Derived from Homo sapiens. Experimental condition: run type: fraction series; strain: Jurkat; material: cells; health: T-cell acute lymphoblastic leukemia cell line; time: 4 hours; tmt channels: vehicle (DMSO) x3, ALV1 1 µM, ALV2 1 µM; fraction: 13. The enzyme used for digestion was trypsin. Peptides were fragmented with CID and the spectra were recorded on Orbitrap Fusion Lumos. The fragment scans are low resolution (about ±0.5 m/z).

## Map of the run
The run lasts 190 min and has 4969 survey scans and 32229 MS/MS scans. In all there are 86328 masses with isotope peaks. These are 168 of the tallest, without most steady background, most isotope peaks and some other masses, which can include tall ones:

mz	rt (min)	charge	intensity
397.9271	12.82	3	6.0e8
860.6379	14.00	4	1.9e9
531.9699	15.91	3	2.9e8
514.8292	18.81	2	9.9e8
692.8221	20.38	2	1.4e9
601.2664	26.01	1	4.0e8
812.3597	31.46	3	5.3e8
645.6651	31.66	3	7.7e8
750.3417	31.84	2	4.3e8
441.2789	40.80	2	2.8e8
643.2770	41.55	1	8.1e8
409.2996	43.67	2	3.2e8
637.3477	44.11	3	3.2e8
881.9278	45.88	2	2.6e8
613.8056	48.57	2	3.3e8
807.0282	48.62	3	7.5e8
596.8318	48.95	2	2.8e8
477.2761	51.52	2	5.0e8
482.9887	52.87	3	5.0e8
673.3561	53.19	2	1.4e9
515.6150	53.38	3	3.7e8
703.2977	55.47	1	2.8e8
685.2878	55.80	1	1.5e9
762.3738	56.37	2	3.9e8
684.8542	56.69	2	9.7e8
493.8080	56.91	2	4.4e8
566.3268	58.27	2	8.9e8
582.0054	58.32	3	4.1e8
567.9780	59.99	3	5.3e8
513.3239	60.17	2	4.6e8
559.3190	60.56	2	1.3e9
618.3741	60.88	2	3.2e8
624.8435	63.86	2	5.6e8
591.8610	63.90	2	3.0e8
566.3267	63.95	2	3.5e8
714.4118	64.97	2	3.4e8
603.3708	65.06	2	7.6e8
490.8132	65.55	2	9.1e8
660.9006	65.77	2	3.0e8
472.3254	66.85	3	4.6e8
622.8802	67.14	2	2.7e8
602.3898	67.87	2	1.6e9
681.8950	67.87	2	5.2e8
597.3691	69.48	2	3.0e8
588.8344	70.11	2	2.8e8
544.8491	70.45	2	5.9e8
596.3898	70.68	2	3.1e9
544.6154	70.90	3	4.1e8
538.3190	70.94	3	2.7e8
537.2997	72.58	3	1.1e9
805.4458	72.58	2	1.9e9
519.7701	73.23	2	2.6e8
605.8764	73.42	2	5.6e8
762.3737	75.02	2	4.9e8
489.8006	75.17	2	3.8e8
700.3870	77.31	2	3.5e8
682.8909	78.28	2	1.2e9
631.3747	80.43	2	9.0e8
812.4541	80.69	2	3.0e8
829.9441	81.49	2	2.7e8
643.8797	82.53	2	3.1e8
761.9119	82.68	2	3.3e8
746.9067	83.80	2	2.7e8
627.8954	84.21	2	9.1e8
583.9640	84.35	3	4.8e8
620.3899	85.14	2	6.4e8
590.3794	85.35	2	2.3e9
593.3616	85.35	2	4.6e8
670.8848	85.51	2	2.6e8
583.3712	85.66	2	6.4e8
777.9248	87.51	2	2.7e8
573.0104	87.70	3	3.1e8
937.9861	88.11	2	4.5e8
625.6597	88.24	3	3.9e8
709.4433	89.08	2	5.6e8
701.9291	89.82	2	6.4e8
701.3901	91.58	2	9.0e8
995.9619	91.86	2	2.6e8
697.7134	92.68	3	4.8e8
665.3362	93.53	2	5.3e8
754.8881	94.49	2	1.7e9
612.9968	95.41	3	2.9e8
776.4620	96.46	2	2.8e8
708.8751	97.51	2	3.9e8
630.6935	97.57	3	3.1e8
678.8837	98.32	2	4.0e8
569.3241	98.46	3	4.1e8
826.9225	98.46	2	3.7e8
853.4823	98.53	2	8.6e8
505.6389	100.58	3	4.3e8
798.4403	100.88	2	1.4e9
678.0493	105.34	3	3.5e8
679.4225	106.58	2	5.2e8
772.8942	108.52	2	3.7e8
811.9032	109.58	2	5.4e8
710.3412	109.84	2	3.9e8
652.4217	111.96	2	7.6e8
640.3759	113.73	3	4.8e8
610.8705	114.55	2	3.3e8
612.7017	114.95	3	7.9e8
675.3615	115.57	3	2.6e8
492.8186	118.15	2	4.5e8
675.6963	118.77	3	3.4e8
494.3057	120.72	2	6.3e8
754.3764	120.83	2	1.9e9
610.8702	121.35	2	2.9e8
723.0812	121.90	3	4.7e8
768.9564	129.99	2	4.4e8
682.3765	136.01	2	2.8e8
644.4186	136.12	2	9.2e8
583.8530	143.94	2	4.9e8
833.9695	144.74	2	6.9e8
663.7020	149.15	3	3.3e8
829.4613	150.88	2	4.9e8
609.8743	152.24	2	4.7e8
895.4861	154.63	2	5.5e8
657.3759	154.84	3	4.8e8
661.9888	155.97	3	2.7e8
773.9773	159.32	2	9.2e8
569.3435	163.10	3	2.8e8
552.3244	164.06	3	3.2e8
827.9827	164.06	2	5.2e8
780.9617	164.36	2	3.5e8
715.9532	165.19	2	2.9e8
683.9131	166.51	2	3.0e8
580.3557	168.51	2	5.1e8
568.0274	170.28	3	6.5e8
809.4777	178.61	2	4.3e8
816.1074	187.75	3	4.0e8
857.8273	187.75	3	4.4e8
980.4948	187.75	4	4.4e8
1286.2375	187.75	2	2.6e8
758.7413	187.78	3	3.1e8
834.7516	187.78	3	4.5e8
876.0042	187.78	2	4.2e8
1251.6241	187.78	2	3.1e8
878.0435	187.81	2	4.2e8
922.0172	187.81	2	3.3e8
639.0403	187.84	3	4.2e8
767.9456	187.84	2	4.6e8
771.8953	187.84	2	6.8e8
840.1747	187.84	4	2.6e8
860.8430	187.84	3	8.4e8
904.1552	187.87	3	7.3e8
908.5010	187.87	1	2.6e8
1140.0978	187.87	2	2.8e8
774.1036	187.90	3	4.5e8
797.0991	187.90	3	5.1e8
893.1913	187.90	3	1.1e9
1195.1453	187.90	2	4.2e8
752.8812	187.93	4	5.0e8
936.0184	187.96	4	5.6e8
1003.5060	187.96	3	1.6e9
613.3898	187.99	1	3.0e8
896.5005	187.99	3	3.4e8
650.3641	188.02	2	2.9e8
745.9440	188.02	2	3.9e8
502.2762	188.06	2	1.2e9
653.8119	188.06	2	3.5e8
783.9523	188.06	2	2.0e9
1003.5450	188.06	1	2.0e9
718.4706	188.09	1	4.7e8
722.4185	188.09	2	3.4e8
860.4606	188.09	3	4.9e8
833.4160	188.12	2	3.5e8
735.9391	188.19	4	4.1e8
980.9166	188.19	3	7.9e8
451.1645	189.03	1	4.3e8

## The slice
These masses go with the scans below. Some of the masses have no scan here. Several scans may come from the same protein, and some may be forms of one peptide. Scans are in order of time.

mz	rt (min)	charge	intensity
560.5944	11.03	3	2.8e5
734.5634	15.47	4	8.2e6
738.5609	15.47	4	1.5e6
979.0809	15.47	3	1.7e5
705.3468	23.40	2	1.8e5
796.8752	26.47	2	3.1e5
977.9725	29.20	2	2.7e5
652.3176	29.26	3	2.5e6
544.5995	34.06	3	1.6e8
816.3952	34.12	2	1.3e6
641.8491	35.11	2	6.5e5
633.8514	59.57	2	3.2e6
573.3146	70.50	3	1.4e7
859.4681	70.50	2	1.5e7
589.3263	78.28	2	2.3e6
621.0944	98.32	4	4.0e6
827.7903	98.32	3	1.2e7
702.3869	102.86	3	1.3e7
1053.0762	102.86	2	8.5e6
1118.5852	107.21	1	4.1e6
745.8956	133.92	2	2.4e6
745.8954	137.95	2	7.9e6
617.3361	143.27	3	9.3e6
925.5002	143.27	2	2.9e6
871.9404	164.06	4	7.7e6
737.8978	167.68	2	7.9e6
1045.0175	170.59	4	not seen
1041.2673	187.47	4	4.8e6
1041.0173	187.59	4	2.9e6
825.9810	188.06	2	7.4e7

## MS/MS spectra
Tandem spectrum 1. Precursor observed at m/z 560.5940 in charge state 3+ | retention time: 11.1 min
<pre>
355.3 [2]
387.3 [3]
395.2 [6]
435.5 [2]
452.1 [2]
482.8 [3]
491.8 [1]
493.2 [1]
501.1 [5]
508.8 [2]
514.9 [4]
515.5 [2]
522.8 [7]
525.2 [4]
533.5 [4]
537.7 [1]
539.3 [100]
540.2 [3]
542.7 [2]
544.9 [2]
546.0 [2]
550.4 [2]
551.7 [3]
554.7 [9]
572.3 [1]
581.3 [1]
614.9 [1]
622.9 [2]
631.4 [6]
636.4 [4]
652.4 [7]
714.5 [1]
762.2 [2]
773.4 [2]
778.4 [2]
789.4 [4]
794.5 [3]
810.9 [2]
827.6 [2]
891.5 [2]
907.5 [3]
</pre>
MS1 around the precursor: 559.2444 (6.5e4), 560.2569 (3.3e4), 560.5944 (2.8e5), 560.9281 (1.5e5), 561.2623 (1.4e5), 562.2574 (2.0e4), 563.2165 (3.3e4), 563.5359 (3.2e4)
Assignment: (tmt)-TANDM(diox)IHAENM(ox)R
Probability: 0.40
Other contenders: something else (0.60)
Identified fragments:
- precursor-H2O^3+, 554.7
- b7^2+, 522.8
- b4, 631.4
- y5, 636.4
- y6^2+, 387.3
- b6, 907.5
- b5, 794.5

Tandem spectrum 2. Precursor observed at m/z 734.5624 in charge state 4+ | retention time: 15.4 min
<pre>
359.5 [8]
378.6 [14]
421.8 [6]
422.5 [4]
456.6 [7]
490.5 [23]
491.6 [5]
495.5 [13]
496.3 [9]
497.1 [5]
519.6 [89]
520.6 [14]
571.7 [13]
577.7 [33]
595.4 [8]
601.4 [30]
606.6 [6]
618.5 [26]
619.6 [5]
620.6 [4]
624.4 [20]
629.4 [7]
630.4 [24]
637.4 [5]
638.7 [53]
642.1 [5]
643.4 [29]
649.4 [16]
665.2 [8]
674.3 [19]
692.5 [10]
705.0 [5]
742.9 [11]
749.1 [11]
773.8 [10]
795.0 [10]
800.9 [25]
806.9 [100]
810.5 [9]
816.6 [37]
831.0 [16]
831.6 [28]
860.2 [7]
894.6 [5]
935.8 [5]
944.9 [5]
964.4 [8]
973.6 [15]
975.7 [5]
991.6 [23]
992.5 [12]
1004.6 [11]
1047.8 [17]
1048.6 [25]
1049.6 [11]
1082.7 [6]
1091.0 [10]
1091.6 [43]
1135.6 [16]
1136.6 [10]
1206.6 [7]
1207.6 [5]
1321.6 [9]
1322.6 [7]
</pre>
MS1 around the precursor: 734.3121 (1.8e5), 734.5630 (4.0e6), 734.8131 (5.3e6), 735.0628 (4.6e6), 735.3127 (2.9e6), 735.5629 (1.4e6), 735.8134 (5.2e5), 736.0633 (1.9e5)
Assignment: (tmt)-SSDVHSSGSSDAHMDASGPSDSDMPSR
Probability: 0.99
Identified fragments:
- b3, 519.6
- b11^2+, 638.7
- b15^3+, 577.7
- b16^3+ or b4-NH3, 601.4
- b4, 618.5
- y10, 1048.6
- b17^3+, 630.4
- y4, 490.5
- y9, 991.6
- y21^2+, 1047.8
- b18^3+, 649.4
- y16^2+, 831.0
- y11, 1135.6
- b5^2+, 378.6
- b3 iso1, 520.6
- b13^3+, 495.5
- y9 iso1, 992.5
- y10 iso1, 1049.6
- b21^3+, 749.1
- y6, 692.5
- y11 iso1, 1136.6
- y22^2+, 1091.0
- y13, 1321.6
- y12, 1206.6
- y13 iso1, 1322.6
- b6^2+, 421.8
- y12 iso1, 1207.6
- y4 iso1, 491.6
- y19^2+, 975.7
- b4 iso1, 619.6
- y8, 894.6

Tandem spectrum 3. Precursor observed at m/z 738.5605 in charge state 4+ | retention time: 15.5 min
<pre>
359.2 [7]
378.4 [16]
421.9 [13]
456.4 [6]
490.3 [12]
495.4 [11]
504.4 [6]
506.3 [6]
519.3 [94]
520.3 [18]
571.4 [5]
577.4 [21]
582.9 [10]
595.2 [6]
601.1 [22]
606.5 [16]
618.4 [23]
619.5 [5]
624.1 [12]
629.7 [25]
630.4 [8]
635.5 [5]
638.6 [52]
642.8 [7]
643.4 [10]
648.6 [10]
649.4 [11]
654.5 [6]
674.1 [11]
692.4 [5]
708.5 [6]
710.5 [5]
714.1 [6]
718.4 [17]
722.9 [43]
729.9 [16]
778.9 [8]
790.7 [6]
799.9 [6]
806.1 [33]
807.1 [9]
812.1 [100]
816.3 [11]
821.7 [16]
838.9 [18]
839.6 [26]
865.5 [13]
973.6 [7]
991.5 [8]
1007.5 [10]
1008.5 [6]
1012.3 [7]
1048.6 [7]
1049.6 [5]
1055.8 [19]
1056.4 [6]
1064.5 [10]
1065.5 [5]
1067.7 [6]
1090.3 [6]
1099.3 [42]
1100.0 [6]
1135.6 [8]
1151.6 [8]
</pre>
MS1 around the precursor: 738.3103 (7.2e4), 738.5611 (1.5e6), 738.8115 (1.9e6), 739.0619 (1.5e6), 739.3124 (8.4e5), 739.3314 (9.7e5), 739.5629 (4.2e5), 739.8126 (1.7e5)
Relative to scan 2, the neutral mass is about 15.99 Da heavier. The peaks in common include scan 2's b3, b4, b5^2+, b6^2+, b11^2+ and b15^3+. Moved by the same mass: scan 2's y4 to 506.3, y6 to 708.5, y9 to 1007.5, y10 to 1064.5, y11 to 1151.6.
Assignment: (tmt)-SSDVHSSGSSDAHMDASGPSDSDM(ox)PSR
Probability: 0.75
Other contenders: (tmt)-SSDVHSSGSSDAHM(ox)DASGPSDSDMPSR (0.25)
The site of the modification is ambiguous.
Identified fragments for the first candidate:
- y24^3+, 812.1
- b3, 519.3
- b11^2+, 638.6
- y22^2+, 1099.3
- b4, 618.4
- b16^3+, 601.1
- b15^3+, 577.4
- b3 iso1, 520.3
- y16^2+, 838.9
- b5^2+, 378.4
- b15^2+, 865.5
- b6^2+, 421.9
- b23^3+, 816.3
- b12^2+, 674.1
- y9, 1007.5
- y10, 1064.5
- y23^3+, 778.9
- y11, 1151.6
- y3, 359.2
- y9 iso1, 1008.5
- y4, 506.3
- y6, 708.5
- y9^2+, 504.4
- b4 iso1, 619.5
- y10 iso1, 1065.5

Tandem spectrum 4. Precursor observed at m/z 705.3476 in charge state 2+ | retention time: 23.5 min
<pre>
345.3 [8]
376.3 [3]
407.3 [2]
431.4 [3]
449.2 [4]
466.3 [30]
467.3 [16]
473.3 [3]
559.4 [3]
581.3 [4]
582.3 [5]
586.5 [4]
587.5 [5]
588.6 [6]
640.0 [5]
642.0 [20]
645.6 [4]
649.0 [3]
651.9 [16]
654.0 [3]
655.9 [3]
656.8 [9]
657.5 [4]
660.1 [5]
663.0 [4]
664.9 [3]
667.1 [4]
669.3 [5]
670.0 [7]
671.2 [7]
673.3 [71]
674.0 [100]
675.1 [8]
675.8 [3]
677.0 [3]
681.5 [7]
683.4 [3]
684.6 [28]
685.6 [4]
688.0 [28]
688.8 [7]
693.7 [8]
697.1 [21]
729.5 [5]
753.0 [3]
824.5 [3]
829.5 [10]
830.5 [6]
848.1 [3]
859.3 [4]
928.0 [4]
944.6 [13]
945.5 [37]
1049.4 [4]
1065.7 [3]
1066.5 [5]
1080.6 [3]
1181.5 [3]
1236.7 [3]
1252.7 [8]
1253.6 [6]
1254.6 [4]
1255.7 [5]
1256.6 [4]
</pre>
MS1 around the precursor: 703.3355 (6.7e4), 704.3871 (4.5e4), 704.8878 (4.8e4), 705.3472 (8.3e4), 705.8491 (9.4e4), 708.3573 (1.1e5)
Assignment: (tmt)-DQNIEDQYR
Probability: 0.90
Identified fragments:
- y3, 466.3
- b6, 944.6
- b5, 829.5
- b1, 345.3
- b5 iso1, 830.5
- b3, 587.5
- b2, 473.3
- y8, 1065.7
- a3, 559.4
- b4-NH3, 683.4

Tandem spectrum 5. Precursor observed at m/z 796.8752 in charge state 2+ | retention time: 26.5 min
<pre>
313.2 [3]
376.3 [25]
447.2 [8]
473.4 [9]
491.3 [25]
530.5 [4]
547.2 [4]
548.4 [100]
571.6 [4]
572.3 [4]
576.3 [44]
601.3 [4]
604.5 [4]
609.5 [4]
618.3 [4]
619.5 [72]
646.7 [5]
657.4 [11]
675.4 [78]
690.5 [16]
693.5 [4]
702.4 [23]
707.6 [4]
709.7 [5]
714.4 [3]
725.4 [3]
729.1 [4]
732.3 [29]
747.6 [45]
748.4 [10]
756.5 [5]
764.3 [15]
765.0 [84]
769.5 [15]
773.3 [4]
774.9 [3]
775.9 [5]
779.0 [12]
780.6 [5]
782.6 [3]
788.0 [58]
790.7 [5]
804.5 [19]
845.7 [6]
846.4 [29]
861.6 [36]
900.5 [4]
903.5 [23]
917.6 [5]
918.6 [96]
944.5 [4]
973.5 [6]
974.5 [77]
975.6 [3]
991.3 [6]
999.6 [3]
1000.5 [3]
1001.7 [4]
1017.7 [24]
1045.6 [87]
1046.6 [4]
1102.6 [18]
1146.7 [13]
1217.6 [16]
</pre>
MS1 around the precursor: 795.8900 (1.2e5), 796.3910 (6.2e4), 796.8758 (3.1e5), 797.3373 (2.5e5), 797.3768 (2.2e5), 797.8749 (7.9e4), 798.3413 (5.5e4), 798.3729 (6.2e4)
Assignment: (ac)-M(ox)GEAEVGGGGAAGDK(tmt)
Probability: 0.99
Identified fragments:
- y3, 548.4
- y9, 918.6
- b12, 1045.6
- b6, 675.4
- b11, 974.5
- y4, 619.5
- precursor-H2O^2+, 788.0
- y6, 747.6
- b5, 576.3
- y8, 861.6
- b7, 732.3
- b9, 846.4
- b3, 376.3
- y2, 491.3
- y10, 1017.7
- y14^2+, 702.4
- b10, 903.5
- y7, 804.5
- b13, 1102.6
- y5, 690.5
- y12 or b14, 1217.6
- y11, 1146.7
- b6-H2O, 657.4
- y6 iso1, 748.4
- y2-H2O, 473.4
- b4, 447.2
- b12 iso1, 1046.6
- y9-H2O, 900.5
- y3-H2O, 530.5
- y12^2+, 609.5
- b7-H2O, 714.4
- b11 iso1, 975.6
- y10-H2O, 999.6

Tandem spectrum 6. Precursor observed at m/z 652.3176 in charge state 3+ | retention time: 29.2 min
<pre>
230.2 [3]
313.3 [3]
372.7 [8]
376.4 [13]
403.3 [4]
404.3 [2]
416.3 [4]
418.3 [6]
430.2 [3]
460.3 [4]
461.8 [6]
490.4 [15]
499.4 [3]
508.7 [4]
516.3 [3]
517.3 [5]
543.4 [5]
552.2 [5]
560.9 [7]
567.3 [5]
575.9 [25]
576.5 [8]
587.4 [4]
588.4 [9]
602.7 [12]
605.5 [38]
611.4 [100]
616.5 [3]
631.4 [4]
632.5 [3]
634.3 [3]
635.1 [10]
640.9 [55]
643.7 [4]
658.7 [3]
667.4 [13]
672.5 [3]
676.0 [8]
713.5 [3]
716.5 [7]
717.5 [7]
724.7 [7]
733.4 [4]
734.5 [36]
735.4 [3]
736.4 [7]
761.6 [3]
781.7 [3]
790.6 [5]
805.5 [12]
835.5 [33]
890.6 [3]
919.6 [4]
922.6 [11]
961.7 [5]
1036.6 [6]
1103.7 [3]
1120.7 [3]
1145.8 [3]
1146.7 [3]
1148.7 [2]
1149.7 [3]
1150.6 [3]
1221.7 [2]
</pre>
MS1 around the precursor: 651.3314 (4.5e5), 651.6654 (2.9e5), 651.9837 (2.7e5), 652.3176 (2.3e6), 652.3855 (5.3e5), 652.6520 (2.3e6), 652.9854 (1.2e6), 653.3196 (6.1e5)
Assignment: (tmt)-SVC(cam)C(cam)VSNNAEDNK(tmt)
Probability: 0.99
Identified fragments:
- b9^2+, 611.4
- y3, 605.5
- y4, 734.5
- b5, 835.5
- b8^2+, 575.9
- y2, 490.4
- y1, 376.4
- y5, 805.5
- b6, 922.6
- y3-NH3, 588.4
- b10^2+, 676.0
- y4-H2O, 716.5
- y8^2+, 560.9
- b4, 736.4
- b7, 1036.6
- b6^2+, 461.8
- y7^2+, 517.3
- b12^2+, 790.6
- b2, 416.3
- y3-H2O, 587.4
- y6^2+, 460.3
- y6, 919.6
- b11^2+, 733.4
- y5^2+, 403.3
- b8, 1150.6
- y8, 1120.7
- y4 iso1, 735.4
- b9, 1221.7

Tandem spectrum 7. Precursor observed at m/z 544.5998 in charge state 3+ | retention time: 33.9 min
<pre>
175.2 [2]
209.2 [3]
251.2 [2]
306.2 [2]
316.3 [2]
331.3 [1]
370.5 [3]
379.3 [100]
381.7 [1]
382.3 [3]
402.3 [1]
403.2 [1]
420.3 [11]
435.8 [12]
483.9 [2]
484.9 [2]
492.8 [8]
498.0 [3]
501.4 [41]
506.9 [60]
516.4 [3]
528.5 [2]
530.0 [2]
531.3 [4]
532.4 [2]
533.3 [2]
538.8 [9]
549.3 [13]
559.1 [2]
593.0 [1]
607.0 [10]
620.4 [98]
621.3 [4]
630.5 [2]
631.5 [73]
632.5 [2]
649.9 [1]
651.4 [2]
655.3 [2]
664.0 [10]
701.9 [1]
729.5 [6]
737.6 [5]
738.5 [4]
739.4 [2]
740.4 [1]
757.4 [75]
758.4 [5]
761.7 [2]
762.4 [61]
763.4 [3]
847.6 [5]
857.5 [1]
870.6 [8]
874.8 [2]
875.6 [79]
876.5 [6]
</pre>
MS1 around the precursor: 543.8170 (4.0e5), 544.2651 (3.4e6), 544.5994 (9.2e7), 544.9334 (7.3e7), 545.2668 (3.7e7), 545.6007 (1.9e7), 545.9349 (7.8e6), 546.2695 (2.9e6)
Assignment: (tmt)-TANDMIHAENMR
Probability: 0.99
Identified fragments:
- y6^2+, 379.3
- y5, 620.4
- b6, 875.6
- y6, 757.4
- b4, 631.5
- b5, 762.4
- b7^2+, 506.9
- y8^2+, 501.4
- y4, 549.3
- y7^2+, 435.8
- y3, 420.3
- b10^2+, 664.0
- b9^2+ or y10-H2O^2+, 607.0
- precursor-H2O^3+, 538.8
- y7, 870.6
- b11^2+, 729.5
- b6 iso1, 876.5
- y6 iso1, 758.4
- y5 iso1, 621.3
- y4-H2O, 531.3
- b7-H2O^2+, 498.0
- b5 iso1, 763.4
- b3, 516.4
- b4 iso1, 632.5
- y4-H2O iso1, 532.4

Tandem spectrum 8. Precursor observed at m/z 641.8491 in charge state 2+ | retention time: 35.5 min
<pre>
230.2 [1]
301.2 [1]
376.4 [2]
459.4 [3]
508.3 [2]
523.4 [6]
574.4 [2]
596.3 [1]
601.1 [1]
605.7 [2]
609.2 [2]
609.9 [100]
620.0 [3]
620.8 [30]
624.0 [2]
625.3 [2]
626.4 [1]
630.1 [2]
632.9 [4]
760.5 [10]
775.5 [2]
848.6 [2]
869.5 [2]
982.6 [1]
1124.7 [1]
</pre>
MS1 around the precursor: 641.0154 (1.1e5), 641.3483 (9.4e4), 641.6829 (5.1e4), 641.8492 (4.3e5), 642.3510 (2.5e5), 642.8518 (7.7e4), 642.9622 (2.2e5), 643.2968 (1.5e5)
Assignment: (tmt)-ALC(cam)ADM(ox)K(tmt)
Probability: 0.90
Identified fragments:
- b5, 760.5
- y2, 523.4
- precursor-H2O^2+, 632.9
- b3, 574.4
- y1, 376.4
- b1, 301.2

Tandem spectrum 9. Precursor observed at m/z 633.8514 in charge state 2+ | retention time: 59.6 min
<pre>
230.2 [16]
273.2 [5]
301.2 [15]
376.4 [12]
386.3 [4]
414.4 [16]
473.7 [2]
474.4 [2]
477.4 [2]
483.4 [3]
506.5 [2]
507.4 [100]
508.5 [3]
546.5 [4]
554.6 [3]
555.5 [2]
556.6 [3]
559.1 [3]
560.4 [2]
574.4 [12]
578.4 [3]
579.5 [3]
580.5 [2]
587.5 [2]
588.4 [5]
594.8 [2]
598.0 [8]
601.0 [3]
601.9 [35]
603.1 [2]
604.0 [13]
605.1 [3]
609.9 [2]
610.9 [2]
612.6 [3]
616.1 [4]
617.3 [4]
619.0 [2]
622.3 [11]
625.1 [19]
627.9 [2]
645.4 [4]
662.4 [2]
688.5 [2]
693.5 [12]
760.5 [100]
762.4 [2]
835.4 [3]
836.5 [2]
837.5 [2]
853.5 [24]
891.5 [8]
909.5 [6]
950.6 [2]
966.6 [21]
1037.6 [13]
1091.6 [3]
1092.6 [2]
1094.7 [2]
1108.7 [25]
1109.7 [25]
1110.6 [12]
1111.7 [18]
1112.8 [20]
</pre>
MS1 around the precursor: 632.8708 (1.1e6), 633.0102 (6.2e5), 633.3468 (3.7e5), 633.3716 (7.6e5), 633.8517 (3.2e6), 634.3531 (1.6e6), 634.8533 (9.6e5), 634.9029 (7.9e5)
Against scan 8, this peptide measures about 16.00 Da lighter. The peaks in common include that scan's b1, b3, b5 and y1. Shifted by that mass: that scan's y2 to 507.4.
Assignment: (tmt)-ALC(cam)ADMK(tmt)
Probability: 0.99
Identified fragments:
- b5, 760.5
- y2, 507.4
- y5, 853.5
- y6, 966.6
- precursor-H2O^2+, 625.1
- b2, 414.4
- b1, 301.2
- b3, 574.4
- y4, 693.5
- y1, 376.4
- y3, 622.3
- b6, 891.5
- a1, 273.2
- a2, 386.3
- a3, 546.5
- b4, 645.4
- y5-H2O, 835.4
- y2 iso1, 508.5

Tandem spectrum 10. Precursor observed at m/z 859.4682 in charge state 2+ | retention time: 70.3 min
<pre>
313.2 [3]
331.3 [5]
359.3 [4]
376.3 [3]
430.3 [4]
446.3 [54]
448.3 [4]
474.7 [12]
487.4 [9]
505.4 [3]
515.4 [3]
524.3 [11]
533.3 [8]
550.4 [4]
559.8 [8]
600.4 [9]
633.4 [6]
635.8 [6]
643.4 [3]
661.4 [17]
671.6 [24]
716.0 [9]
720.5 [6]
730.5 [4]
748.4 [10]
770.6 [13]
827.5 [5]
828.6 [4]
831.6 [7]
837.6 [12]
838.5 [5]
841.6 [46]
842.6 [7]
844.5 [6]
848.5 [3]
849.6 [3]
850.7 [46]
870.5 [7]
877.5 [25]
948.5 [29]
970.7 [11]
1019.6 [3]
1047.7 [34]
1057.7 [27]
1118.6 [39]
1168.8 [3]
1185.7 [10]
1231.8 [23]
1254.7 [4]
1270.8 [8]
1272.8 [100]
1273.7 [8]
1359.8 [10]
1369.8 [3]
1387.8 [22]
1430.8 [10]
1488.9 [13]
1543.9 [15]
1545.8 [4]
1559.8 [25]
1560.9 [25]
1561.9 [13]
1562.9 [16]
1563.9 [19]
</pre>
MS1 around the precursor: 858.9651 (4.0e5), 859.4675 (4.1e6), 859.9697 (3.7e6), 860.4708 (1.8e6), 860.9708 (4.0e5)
Assignment: (tmt)-TDSQSEAVAIQAIR
Probability: 0.99
Identified fragments:
- y12, 1272.8
- b2, 446.3
- precursor-H2O^2+, 850.7
- y8, 841.6
- b9, 1118.6
- b8, 1047.7
- b7, 948.5
- y10, 1057.7
- b6, 877.5
- y6, 671.6
- b10, 1231.8
- y13, 1387.8
- b4, 661.4
- b13, 1543.9
- y7, 770.6
- y9, 970.7
- b12, 1430.8
- b5, 748.4
- b11, 1359.8
- y11, 1185.7
- y5, 600.4
- y4, 487.4
- y12 iso1, 1273.7
- b3, 533.3
- y8 iso1, 842.6
- a5, 720.5
- a4, 633.4
- b1, 331.3
- b5-H2O, 730.5
- y12-H2O, 1254.7
- y3, 359.3
- b4-H2O, 643.4
- y13-H2O, 1369.8
- b3-H2O, 515.4
- y11-NH3, 1168.8
- a8, 1019.6
- a3, 505.4

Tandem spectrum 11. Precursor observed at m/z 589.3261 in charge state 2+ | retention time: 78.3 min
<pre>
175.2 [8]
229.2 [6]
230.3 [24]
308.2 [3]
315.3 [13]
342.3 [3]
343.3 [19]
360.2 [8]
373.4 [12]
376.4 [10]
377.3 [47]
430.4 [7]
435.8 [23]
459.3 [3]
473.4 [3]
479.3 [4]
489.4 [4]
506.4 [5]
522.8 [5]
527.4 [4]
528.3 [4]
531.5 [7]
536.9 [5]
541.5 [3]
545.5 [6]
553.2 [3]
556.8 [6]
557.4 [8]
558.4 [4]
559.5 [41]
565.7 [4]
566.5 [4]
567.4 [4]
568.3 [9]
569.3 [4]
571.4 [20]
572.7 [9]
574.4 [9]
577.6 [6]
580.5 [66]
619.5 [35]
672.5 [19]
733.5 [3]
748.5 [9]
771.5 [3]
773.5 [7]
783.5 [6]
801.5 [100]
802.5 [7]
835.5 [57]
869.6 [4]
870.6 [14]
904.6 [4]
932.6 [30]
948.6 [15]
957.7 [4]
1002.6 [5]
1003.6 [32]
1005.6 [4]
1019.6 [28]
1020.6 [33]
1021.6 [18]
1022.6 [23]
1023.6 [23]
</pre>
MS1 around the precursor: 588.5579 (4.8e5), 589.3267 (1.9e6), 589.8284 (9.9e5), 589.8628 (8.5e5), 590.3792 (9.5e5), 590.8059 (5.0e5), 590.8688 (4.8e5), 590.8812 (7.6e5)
Assignment: (tmt)-ISQ(deam)LEMAR
Probability: 0.99
Identified fragments:
- b5, 801.5
- precursor-H2O^2+, 580.5
- y7, 835.5
- y3, 377.3
- b3, 559.5
- y5, 619.5
- b7, 1003.6
- b6, 932.6
- b4, 672.5
- b1, 343.3
- a1, 315.3
- y6, 748.5
- y1, 175.2
- y3-NH3, 360.2
- a3, 531.5
- b5 iso1, 802.5
- a5, 773.5
- b2, 430.4
- b5-H2O, 783.5
- y2-NH3, 229.2
- y4, 506.4
- a6, 904.6
- y4-NH3, 489.4
- b3-H2O, 541.5

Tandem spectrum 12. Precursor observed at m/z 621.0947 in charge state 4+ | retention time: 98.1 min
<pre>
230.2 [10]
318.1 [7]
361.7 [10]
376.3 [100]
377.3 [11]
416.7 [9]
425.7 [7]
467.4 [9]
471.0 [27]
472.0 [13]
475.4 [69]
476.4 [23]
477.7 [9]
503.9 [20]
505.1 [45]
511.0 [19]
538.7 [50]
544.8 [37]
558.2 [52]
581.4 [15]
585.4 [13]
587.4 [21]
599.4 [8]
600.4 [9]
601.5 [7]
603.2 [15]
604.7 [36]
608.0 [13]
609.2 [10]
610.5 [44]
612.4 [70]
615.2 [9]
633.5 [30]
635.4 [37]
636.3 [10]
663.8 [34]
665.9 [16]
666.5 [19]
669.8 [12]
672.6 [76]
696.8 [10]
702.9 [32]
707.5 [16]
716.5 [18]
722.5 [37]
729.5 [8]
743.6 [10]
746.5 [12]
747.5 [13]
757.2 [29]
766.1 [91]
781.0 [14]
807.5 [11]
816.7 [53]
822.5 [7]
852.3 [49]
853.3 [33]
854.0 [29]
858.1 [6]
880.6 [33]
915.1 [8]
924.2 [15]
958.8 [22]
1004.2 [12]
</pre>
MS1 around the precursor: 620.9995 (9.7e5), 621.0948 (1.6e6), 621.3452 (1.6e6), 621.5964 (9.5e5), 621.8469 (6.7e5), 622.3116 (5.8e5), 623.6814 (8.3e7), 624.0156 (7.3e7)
Assignment: (tmt)-ENVPSHLPQVTVTQSC(cam)VK(tmt)
Probability: 0.99
Identified fragments:
- y1, 376.3
- b12^2+, 766.1
- y2, 475.4
- b13^2+, 816.7
- y4, 722.5
- y3, 635.4
- b14^2+, 880.6
- b12-H2O^2+, 757.2
- y2 iso1, 476.4
- b7^2+, 503.9
- b11^2+, 716.5
- b11-H2O^2+, 707.5
- b10^2+, 665.9
- b15^2+, 924.2
- b16^2+, 1004.2
- y1 iso1, 377.3
- b13-H2O^2+, 807.5
- y3 iso1, 636.3
- y4^2+, 361.7
- b15-H2O^2+, 915.1
- y11-H2O^2+, 729.5
- y5^2+, 425.7
- y3^2+, 318.1

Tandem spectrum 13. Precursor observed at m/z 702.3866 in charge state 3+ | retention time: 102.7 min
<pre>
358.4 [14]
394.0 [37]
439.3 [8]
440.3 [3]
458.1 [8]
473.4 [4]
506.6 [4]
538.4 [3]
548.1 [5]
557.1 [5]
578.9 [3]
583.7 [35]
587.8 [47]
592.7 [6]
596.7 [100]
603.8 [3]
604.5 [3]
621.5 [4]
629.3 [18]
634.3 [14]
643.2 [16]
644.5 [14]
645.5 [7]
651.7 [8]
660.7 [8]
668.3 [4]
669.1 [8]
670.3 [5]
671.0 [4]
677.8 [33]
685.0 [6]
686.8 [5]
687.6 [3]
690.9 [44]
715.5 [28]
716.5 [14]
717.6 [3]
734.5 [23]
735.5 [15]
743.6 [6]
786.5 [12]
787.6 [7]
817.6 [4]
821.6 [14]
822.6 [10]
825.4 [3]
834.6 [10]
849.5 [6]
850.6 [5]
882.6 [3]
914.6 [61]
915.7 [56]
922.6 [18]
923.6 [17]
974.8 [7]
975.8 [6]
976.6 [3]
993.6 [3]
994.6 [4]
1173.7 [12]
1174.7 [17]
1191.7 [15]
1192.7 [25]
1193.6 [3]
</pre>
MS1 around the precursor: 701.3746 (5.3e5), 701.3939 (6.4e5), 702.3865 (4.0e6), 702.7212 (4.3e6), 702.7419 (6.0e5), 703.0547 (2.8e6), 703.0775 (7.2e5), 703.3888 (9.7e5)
Assignment: (tmt)-IDSVAAQPTATSPVVYTR
Probability: 0.99
Identified fragments:
- y11^2+, 596.7
- b7, 914.6
- b6^2+, 394.0
- b10-H2O^2+, 583.7
- b5, 715.5
- y6, 734.5
- y8, 922.6
- y11-NH3, 1174.7
- b11^2+, 643.2
- y11, 1191.7
- b4, 644.5
- y7, 821.6
- b5^2+, 358.4
- y11-H2O, 1173.7
- b6, 786.5
- y3, 439.3
- b6 iso1, 787.6
- b4 iso1, 645.5
- b9^2+, 557.1
- b8-NH3, 994.6
- y4, 538.4

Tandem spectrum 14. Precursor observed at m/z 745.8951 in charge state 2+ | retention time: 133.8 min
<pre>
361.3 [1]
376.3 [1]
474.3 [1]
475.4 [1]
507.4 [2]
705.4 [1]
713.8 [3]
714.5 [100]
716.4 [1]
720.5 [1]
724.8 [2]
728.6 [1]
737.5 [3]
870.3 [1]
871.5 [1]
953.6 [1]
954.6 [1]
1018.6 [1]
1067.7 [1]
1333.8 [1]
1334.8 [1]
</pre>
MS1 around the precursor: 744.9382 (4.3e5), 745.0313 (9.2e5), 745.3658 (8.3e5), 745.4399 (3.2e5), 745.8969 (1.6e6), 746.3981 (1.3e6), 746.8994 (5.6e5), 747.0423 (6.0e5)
Assignment: (tmt)-MIM(ox)SFEMK(tmt)
Probability: 0.85
Other contenders: something else (0.15)
Identified fragments:
- y1, 376.3
- b1, 361.3
- b2, 474.3

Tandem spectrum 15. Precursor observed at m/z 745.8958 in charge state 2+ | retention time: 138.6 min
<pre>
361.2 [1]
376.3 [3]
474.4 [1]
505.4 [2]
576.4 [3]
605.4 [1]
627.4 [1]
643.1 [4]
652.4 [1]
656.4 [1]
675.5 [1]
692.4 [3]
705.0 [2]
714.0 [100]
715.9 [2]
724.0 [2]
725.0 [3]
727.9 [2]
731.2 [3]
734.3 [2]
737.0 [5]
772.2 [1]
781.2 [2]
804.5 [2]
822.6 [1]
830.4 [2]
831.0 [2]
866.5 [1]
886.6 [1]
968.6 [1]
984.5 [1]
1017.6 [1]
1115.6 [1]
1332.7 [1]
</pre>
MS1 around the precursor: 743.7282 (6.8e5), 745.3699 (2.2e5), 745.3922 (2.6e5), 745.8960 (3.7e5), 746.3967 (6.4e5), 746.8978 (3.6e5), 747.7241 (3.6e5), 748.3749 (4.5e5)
Assignment: (tmt)-MIMSFEM(ox)K(tmt)
Probability: 0.90
Identified fragments:
- precursor-H2O^2+, 737.0
- y1, 376.3
- b4, 692.4
- y2-H2O, 505.4
- b7, 1115.6
- b6, 968.6
- y3, 652.4

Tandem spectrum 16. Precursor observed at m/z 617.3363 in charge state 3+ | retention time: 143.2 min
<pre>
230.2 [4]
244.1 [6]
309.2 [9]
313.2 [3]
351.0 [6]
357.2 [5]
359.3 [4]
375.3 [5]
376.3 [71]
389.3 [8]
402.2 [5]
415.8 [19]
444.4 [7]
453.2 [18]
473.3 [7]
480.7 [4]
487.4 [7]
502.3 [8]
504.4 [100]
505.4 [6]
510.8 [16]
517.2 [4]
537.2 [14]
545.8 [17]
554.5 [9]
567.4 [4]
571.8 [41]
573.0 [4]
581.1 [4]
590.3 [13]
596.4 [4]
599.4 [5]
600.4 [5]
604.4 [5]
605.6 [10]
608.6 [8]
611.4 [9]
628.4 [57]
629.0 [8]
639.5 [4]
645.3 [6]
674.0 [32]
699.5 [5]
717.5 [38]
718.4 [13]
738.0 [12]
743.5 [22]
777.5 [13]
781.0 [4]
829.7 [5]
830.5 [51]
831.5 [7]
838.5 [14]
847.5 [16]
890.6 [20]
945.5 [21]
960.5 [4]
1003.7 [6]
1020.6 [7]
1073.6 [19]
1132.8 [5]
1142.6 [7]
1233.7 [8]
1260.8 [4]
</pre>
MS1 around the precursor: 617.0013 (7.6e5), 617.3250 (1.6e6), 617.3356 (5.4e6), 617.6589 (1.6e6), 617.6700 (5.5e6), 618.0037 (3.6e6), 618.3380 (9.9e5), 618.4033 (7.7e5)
Assignment: (tmt)-MENIIDQC(cam)LQK(tmt)
Probability: 0.99
Identified fragments:
- y2, 504.4
- y1, 376.3
- b5, 830.5
- b4, 717.5
- b9^2+, 674.0
- b6, 945.5
- b7, 1073.6
- b5^2+, 415.8
- y5^2+, 453.2
- y6^2+, 510.8
- b7^2+, 537.2
- b4 iso1, 718.4
- y4, 777.5
- b10^2+, 738.0
- y3^2+, 309.2
- precursor-H2O^3+, 611.4
- y4^2+, 389.3
- b8, 1233.7
- y2-NH3, 487.4
- b5 iso1, 831.5
- y6, 1020.6
- y2 iso1, 505.4
- y3-H2O, 599.4
- b3, 604.4
- b4-H2O, 699.5
- y7^2+, 567.4

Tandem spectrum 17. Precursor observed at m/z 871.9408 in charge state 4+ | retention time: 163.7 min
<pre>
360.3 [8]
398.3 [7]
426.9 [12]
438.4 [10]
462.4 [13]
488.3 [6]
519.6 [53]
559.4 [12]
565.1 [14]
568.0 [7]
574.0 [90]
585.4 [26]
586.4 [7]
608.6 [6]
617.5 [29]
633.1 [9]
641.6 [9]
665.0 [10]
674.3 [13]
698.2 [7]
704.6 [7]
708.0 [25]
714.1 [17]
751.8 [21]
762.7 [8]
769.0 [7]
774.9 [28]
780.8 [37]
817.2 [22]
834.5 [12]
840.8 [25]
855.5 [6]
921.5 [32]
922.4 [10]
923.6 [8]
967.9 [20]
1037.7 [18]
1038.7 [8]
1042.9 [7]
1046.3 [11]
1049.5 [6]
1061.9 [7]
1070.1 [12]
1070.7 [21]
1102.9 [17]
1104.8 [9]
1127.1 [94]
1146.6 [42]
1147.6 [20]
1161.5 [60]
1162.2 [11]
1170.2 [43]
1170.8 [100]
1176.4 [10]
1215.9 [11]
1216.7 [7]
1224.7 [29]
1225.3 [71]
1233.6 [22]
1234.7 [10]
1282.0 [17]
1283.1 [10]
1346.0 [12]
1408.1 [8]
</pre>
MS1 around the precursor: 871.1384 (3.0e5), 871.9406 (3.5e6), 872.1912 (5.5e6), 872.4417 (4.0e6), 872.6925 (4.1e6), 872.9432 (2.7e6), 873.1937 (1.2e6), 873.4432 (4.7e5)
Assignment: (tmt)-AHFPLGANPFLERPQSFISPQSC(cam)DAQGQR
Probability: 0.99
Identified fragments:
- b18^2+, 1127.1
- y10^2+, 574.0
- b19-H2O^2+, 1161.5
- b8^2+, 519.6
- b19^2+, 1170.2
- y10, 1146.6
- b19^3+, 780.8
- y8, 921.5
- y11^2+, 617.5
- y21^2+, 1224.7
- b3, 585.4
- b13^2+, 840.8
- y11, 1233.6
- b18^3+, 751.8
- y26^3+, 967.9
- y10 iso1, 1147.6
- b8, 1037.7
- b17^3+, 714.1
- y22^2+, 1282.0
- y19^2+, 1102.9
- y6, 674.3
- b7^2+, 462.4
- y7, 834.5
- b6^2+, 426.9
- y5, 559.4
- b17^2+, 1070.1
- y24^2+, 1346.0
- y18^2+, 1046.3
- y8 iso1, 922.4
- y20^2+, 1176.4
- y11 iso1, 1234.7
- b16^3+ or y12-H2O^2+, 665.0
- b2, 438.4
- b10^2+, 641.6
- b8 iso1, 1038.7
- y3, 360.3
- b12^2+, 762.7
- b5^2+, 398.3
- b26^3+, 1042.9
- b3 iso1, 586.4
- b9^2+, 568.0
- y4, 488.3
- y9, 1049.5

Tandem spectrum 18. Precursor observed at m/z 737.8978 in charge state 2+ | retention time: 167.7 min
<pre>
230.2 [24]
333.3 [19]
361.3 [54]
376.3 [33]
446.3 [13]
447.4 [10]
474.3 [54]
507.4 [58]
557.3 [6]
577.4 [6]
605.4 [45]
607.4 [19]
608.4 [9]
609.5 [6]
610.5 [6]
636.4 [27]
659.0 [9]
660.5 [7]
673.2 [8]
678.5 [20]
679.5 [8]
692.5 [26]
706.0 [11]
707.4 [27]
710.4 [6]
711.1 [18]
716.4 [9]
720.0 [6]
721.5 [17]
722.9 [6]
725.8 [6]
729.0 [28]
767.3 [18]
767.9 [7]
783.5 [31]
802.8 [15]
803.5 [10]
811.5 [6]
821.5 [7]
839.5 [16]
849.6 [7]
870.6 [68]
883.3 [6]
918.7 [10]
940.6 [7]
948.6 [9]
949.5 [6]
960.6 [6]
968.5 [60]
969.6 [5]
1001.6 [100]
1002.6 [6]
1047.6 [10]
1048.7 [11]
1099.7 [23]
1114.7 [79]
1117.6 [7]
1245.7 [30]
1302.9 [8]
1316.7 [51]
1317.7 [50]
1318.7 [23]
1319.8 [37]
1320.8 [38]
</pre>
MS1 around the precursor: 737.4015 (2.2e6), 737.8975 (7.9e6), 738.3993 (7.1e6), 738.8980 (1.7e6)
Relative to scan 14, this peptide measures about 15.99 Da lighter. Shared peaks include scan 14's b1, b2 and y1.
Assignment: (tmt)-MIMSFEMK(tmt)
Probability: 0.99
Identified fragments:
- y6, 1001.6
- y7, 1114.7
- y5, 870.6
- b6, 968.5
- y2, 507.4
- b1, 361.3
- b2, 474.3
- b3, 605.4
- y1, 376.3
- y4, 783.5
- precursor-H2O^2+, 729.0
- y3, 636.4
- b4, 692.5
- b7, 1099.7
- a1, 333.3
- b5, 839.5
- a2, 446.3
- b5-H2O, 821.5
- a6, 940.6
- y6 iso1, 1002.6
- a5, 811.5
- a3, 577.4
- b6 iso1, 969.6

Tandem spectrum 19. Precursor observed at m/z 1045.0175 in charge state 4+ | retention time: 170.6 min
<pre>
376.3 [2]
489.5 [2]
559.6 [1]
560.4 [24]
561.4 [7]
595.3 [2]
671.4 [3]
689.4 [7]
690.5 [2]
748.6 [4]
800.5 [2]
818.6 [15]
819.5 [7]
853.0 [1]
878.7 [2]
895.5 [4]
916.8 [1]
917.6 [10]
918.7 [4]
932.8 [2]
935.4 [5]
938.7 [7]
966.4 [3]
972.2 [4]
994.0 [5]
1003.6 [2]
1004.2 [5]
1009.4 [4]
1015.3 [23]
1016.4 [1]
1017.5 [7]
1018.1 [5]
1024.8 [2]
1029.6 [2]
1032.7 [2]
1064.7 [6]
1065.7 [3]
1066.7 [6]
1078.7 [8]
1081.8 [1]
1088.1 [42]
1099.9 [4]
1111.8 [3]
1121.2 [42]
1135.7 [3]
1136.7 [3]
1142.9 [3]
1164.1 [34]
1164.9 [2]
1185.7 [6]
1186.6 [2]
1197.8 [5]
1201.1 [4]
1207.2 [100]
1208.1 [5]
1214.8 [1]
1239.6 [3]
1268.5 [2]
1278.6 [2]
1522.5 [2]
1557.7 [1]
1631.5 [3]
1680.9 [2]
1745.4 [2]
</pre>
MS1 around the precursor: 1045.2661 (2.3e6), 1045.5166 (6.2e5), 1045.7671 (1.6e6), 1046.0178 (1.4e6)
Assignment: (tmt)-NGSFWRPPPLNPYLHGM(ox)SEEQETEAFVEEPSK(tmt)
Probability: 0.99
Identified fragments:
- y3, 560.4
- y5, 818.6
- y6, 917.6
- y4, 689.4
- y5 iso1, 819.5
- y3 iso1, 561.4
- y7, 1064.7
- y6 iso1, 918.7
- y8, 1135.7
- y7 iso1, 1065.7
- y4-H2O, 671.4
- y5-H2O, 800.5
- y4 iso1, 690.5
- y1, 376.3

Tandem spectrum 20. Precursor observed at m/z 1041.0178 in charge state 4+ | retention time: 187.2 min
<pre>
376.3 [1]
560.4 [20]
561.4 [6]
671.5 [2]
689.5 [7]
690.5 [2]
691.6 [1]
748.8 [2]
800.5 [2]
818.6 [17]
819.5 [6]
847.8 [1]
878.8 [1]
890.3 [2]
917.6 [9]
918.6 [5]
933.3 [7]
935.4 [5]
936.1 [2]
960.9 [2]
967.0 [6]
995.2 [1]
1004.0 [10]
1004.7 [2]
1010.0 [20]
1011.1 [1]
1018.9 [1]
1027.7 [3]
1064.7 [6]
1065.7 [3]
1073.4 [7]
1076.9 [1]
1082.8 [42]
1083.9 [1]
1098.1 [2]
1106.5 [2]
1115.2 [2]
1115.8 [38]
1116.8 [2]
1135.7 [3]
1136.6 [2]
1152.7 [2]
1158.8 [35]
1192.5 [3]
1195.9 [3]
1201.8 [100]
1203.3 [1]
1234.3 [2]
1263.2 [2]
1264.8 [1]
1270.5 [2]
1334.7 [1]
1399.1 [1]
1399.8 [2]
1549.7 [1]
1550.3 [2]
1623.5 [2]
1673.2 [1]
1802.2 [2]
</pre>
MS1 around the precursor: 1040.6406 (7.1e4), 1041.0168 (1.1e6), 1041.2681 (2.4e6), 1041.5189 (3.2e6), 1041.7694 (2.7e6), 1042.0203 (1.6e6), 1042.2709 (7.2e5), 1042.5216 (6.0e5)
Compared with scan 19, the neutral mass is about 16.00 Da lighter. The peaks in common include that scan's y1, y3, y4, y5, y6, y7 and y8.
Assignment: (tmt)-NGSFWRPPPLNPYLHGMSEEQETEAFVEEPSK(tmt)
Probability: 0.90
Identified fragments:
- y3, 560.4
- y5, 818.6
- b15^2+ or b24-NH3^3+, 1004.0
- y6, 917.6
- y4, 689.5
- y3 iso1, 561.4
- y7, 1064.7
- y5 iso1, 819.5
- y6 iso1, 918.6
- y8, 1135.7
- y7 iso1, 1065.7
- y4-H2O, 671.5
- y8 iso1, 1136.6
- y4 iso1, 690.5
- y1, 376.3

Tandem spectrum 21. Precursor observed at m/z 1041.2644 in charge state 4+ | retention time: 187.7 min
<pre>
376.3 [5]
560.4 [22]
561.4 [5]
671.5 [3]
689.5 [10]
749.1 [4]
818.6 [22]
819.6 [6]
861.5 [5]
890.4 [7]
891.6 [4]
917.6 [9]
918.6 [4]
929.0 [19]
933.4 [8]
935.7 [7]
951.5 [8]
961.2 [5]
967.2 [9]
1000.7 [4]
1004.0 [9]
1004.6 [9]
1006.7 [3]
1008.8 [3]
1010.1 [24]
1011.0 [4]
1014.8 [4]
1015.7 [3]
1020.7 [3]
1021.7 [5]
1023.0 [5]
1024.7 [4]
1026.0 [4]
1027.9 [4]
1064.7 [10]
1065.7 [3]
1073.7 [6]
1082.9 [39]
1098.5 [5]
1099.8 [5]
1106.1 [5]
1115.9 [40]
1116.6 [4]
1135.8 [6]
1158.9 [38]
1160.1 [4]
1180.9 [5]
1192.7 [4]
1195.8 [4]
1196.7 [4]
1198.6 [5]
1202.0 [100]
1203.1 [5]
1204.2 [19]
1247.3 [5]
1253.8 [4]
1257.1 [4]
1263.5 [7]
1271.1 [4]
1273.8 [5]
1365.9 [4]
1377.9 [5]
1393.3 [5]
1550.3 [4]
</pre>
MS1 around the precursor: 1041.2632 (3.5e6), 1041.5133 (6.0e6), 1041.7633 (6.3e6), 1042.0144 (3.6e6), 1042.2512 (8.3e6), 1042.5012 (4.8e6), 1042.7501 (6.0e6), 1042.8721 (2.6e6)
Against scan 20, this peptide measures about 0.99 Da heavier. The peaks in common include scan 20's y1, y3, y4, y5, y6, y7 and y8.
Assignment: (tmt)-N(deam)GSFWRPPPLNPYLHGMSEEQETEAFVEEPSK(tmt)
Probability: 0.80
Other contenders: (tmt)-NGSFWRPPPLN(deam)PYLHGMSEEQETEAFVEEPSK(tmt) (0.05); something else (0.15)
The site of the modification is ambiguous.
Identified fragments for the first candidate:
- b29^3+, 1202.0
- b27^3+, 1115.9
- b26^3+, 1082.9
- b28^3+, 1158.9
- b24^3+, 1010.1
- y3, 560.4
- y5, 818.6
- y4, 689.5
- y7, 1064.7
- b15^2+ or b24-H2O^3+, 1004.0
- y6, 917.6
- b23^3+, 967.2
- b22^3+, 933.4
- b14^2+, 935.7
- y5 iso1, 819.6
- y8, 1135.8
- y3 iso1, 561.4
- y1, 376.3
- b11^2+, 749.1
- y6 iso1, 918.6
- y4-H2O, 671.5
- y7 iso1, 1065.7

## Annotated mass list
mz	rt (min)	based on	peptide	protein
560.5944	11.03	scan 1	(tmt)-TANDM(diox)IHAENM(ox)R (only a guess)	MSN, if the peptide is right
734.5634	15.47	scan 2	(tmt)-SSDVHSSGSSDAHMDASGPSDSDMPSR	U2SURP
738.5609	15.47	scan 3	(tmt)-SSDVHSSGSSDAHMDASGPSDSDM(ox)PSR (site uncertain)	U2SURP
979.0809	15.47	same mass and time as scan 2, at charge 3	(tmt)-SSDVHSSGSSDAHMDASGPSDSDMPSR	U2SURP
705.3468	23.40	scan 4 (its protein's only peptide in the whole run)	(tmt)-DQNIEDQYR	ZNF799 (or a close relative) (rests on one peptide)
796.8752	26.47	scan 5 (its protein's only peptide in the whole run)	(ac)-M(ox)GEAEVGGGGAAGDK(tmt)	MRGBP (rests on one peptide)
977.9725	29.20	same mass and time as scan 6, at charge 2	(tmt)-SVC(cam)C(cam)VSNNAEDNK(tmt)	NUP153
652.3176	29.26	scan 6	(tmt)-SVC(cam)C(cam)VSNNAEDNK(tmt)	NUP153
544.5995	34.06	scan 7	(tmt)-TANDMIHAENMR	MSN
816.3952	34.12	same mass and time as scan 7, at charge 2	(tmt)-TANDMIHAENMR	MSN
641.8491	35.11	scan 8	(tmt)-ALC(cam)ADM(ox)K(tmt)	AGAP2
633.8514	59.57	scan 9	(tmt)-ALC(cam)ADMK(tmt)	AGAP2
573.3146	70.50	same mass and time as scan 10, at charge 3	(tmt)-TDSQSEAVAIQAIR	AGAP2
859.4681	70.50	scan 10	(tmt)-TDSQSEAVAIQAIR	AGAP2
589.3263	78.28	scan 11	(tmt)-ISQ(deam)LEMAR	MSN
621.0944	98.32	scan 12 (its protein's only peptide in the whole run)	(tmt)-ENVPSHLPQVTVTQSC(cam)VK(tmt)	SKA1 (rests on one peptide)
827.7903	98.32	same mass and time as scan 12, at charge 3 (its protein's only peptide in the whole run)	(tmt)-ENVPSHLPQVTVTQSC(cam)VK(tmt)	SKA1 (rests on one peptide)
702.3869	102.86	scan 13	(tmt)-IDSVAAQPTATSPVVYTR	NUP153
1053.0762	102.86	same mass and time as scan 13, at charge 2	(tmt)-IDSVAAQPTATSPVVYTR	NUP153
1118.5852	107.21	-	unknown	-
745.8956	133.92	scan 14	(tmt)-MIM(ox)SFEMK(tmt)	U2SURP
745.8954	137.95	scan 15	(tmt)-MIMSFEM(ox)K(tmt)	U2SURP
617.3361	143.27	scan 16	(tmt)-MENIIDQC(cam)LQK(tmt)	ANAPC4
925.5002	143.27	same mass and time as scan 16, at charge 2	(tmt)-MENIIDQC(cam)LQK(tmt)	ANAPC4
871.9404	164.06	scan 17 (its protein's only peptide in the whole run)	(tmt)-AHFPLGANPFLERPQSFISPQSC(cam)DAQGQR	CAPN7 (rests on one peptide)
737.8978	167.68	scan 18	(tmt)-MIMSFEMK(tmt)	U2SURP
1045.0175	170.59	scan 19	(tmt)-NGSFWRPPPLNPYLHGM(ox)SEEQETEAFVEEPSK(tmt)	U2SURP
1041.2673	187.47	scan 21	(tmt)-N(deam)GSFWRPPPLNPYLHGMSEEQETEAFVEEPSK(tmt) (site uncertain)	U2SURP
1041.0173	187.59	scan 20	(tmt)-NGSFWRPPPLNPYLHGMSEEQETEAFVEEPSK(tmt)	U2SURP
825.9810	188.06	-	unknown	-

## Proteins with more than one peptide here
- Scans 2, 3, 14, 15, 18, 19, 20 and 21: 3 peptides of U2 snRNP-associated SURP motif-containing protein (U2SURP, O15042). These scans cover residues 18-44, 342-349 and 499-530 of its 1029 residues.
- Scans 6 and 13: 2 peptides of Nuclear pore complex protein Nup153 (NUP153, P49790). These scans cover residues 622-639 and 800-812 of its 1475 residues.
- Scans 7 and 11: 2 peptides of Moesin (MSN, P26038). These scans cover residues 428-435 and 539-550 of its 577 residues. Scan 1 may belong here too.
- Scans 8, 9 and 10: 2 peptides of Arf-GAP with GTPase, ANK repeat and PH domain-containing protein 2 (AGAP2, Q99490). These scans cover residues 534-540 and 925-938 of its 1192 residues.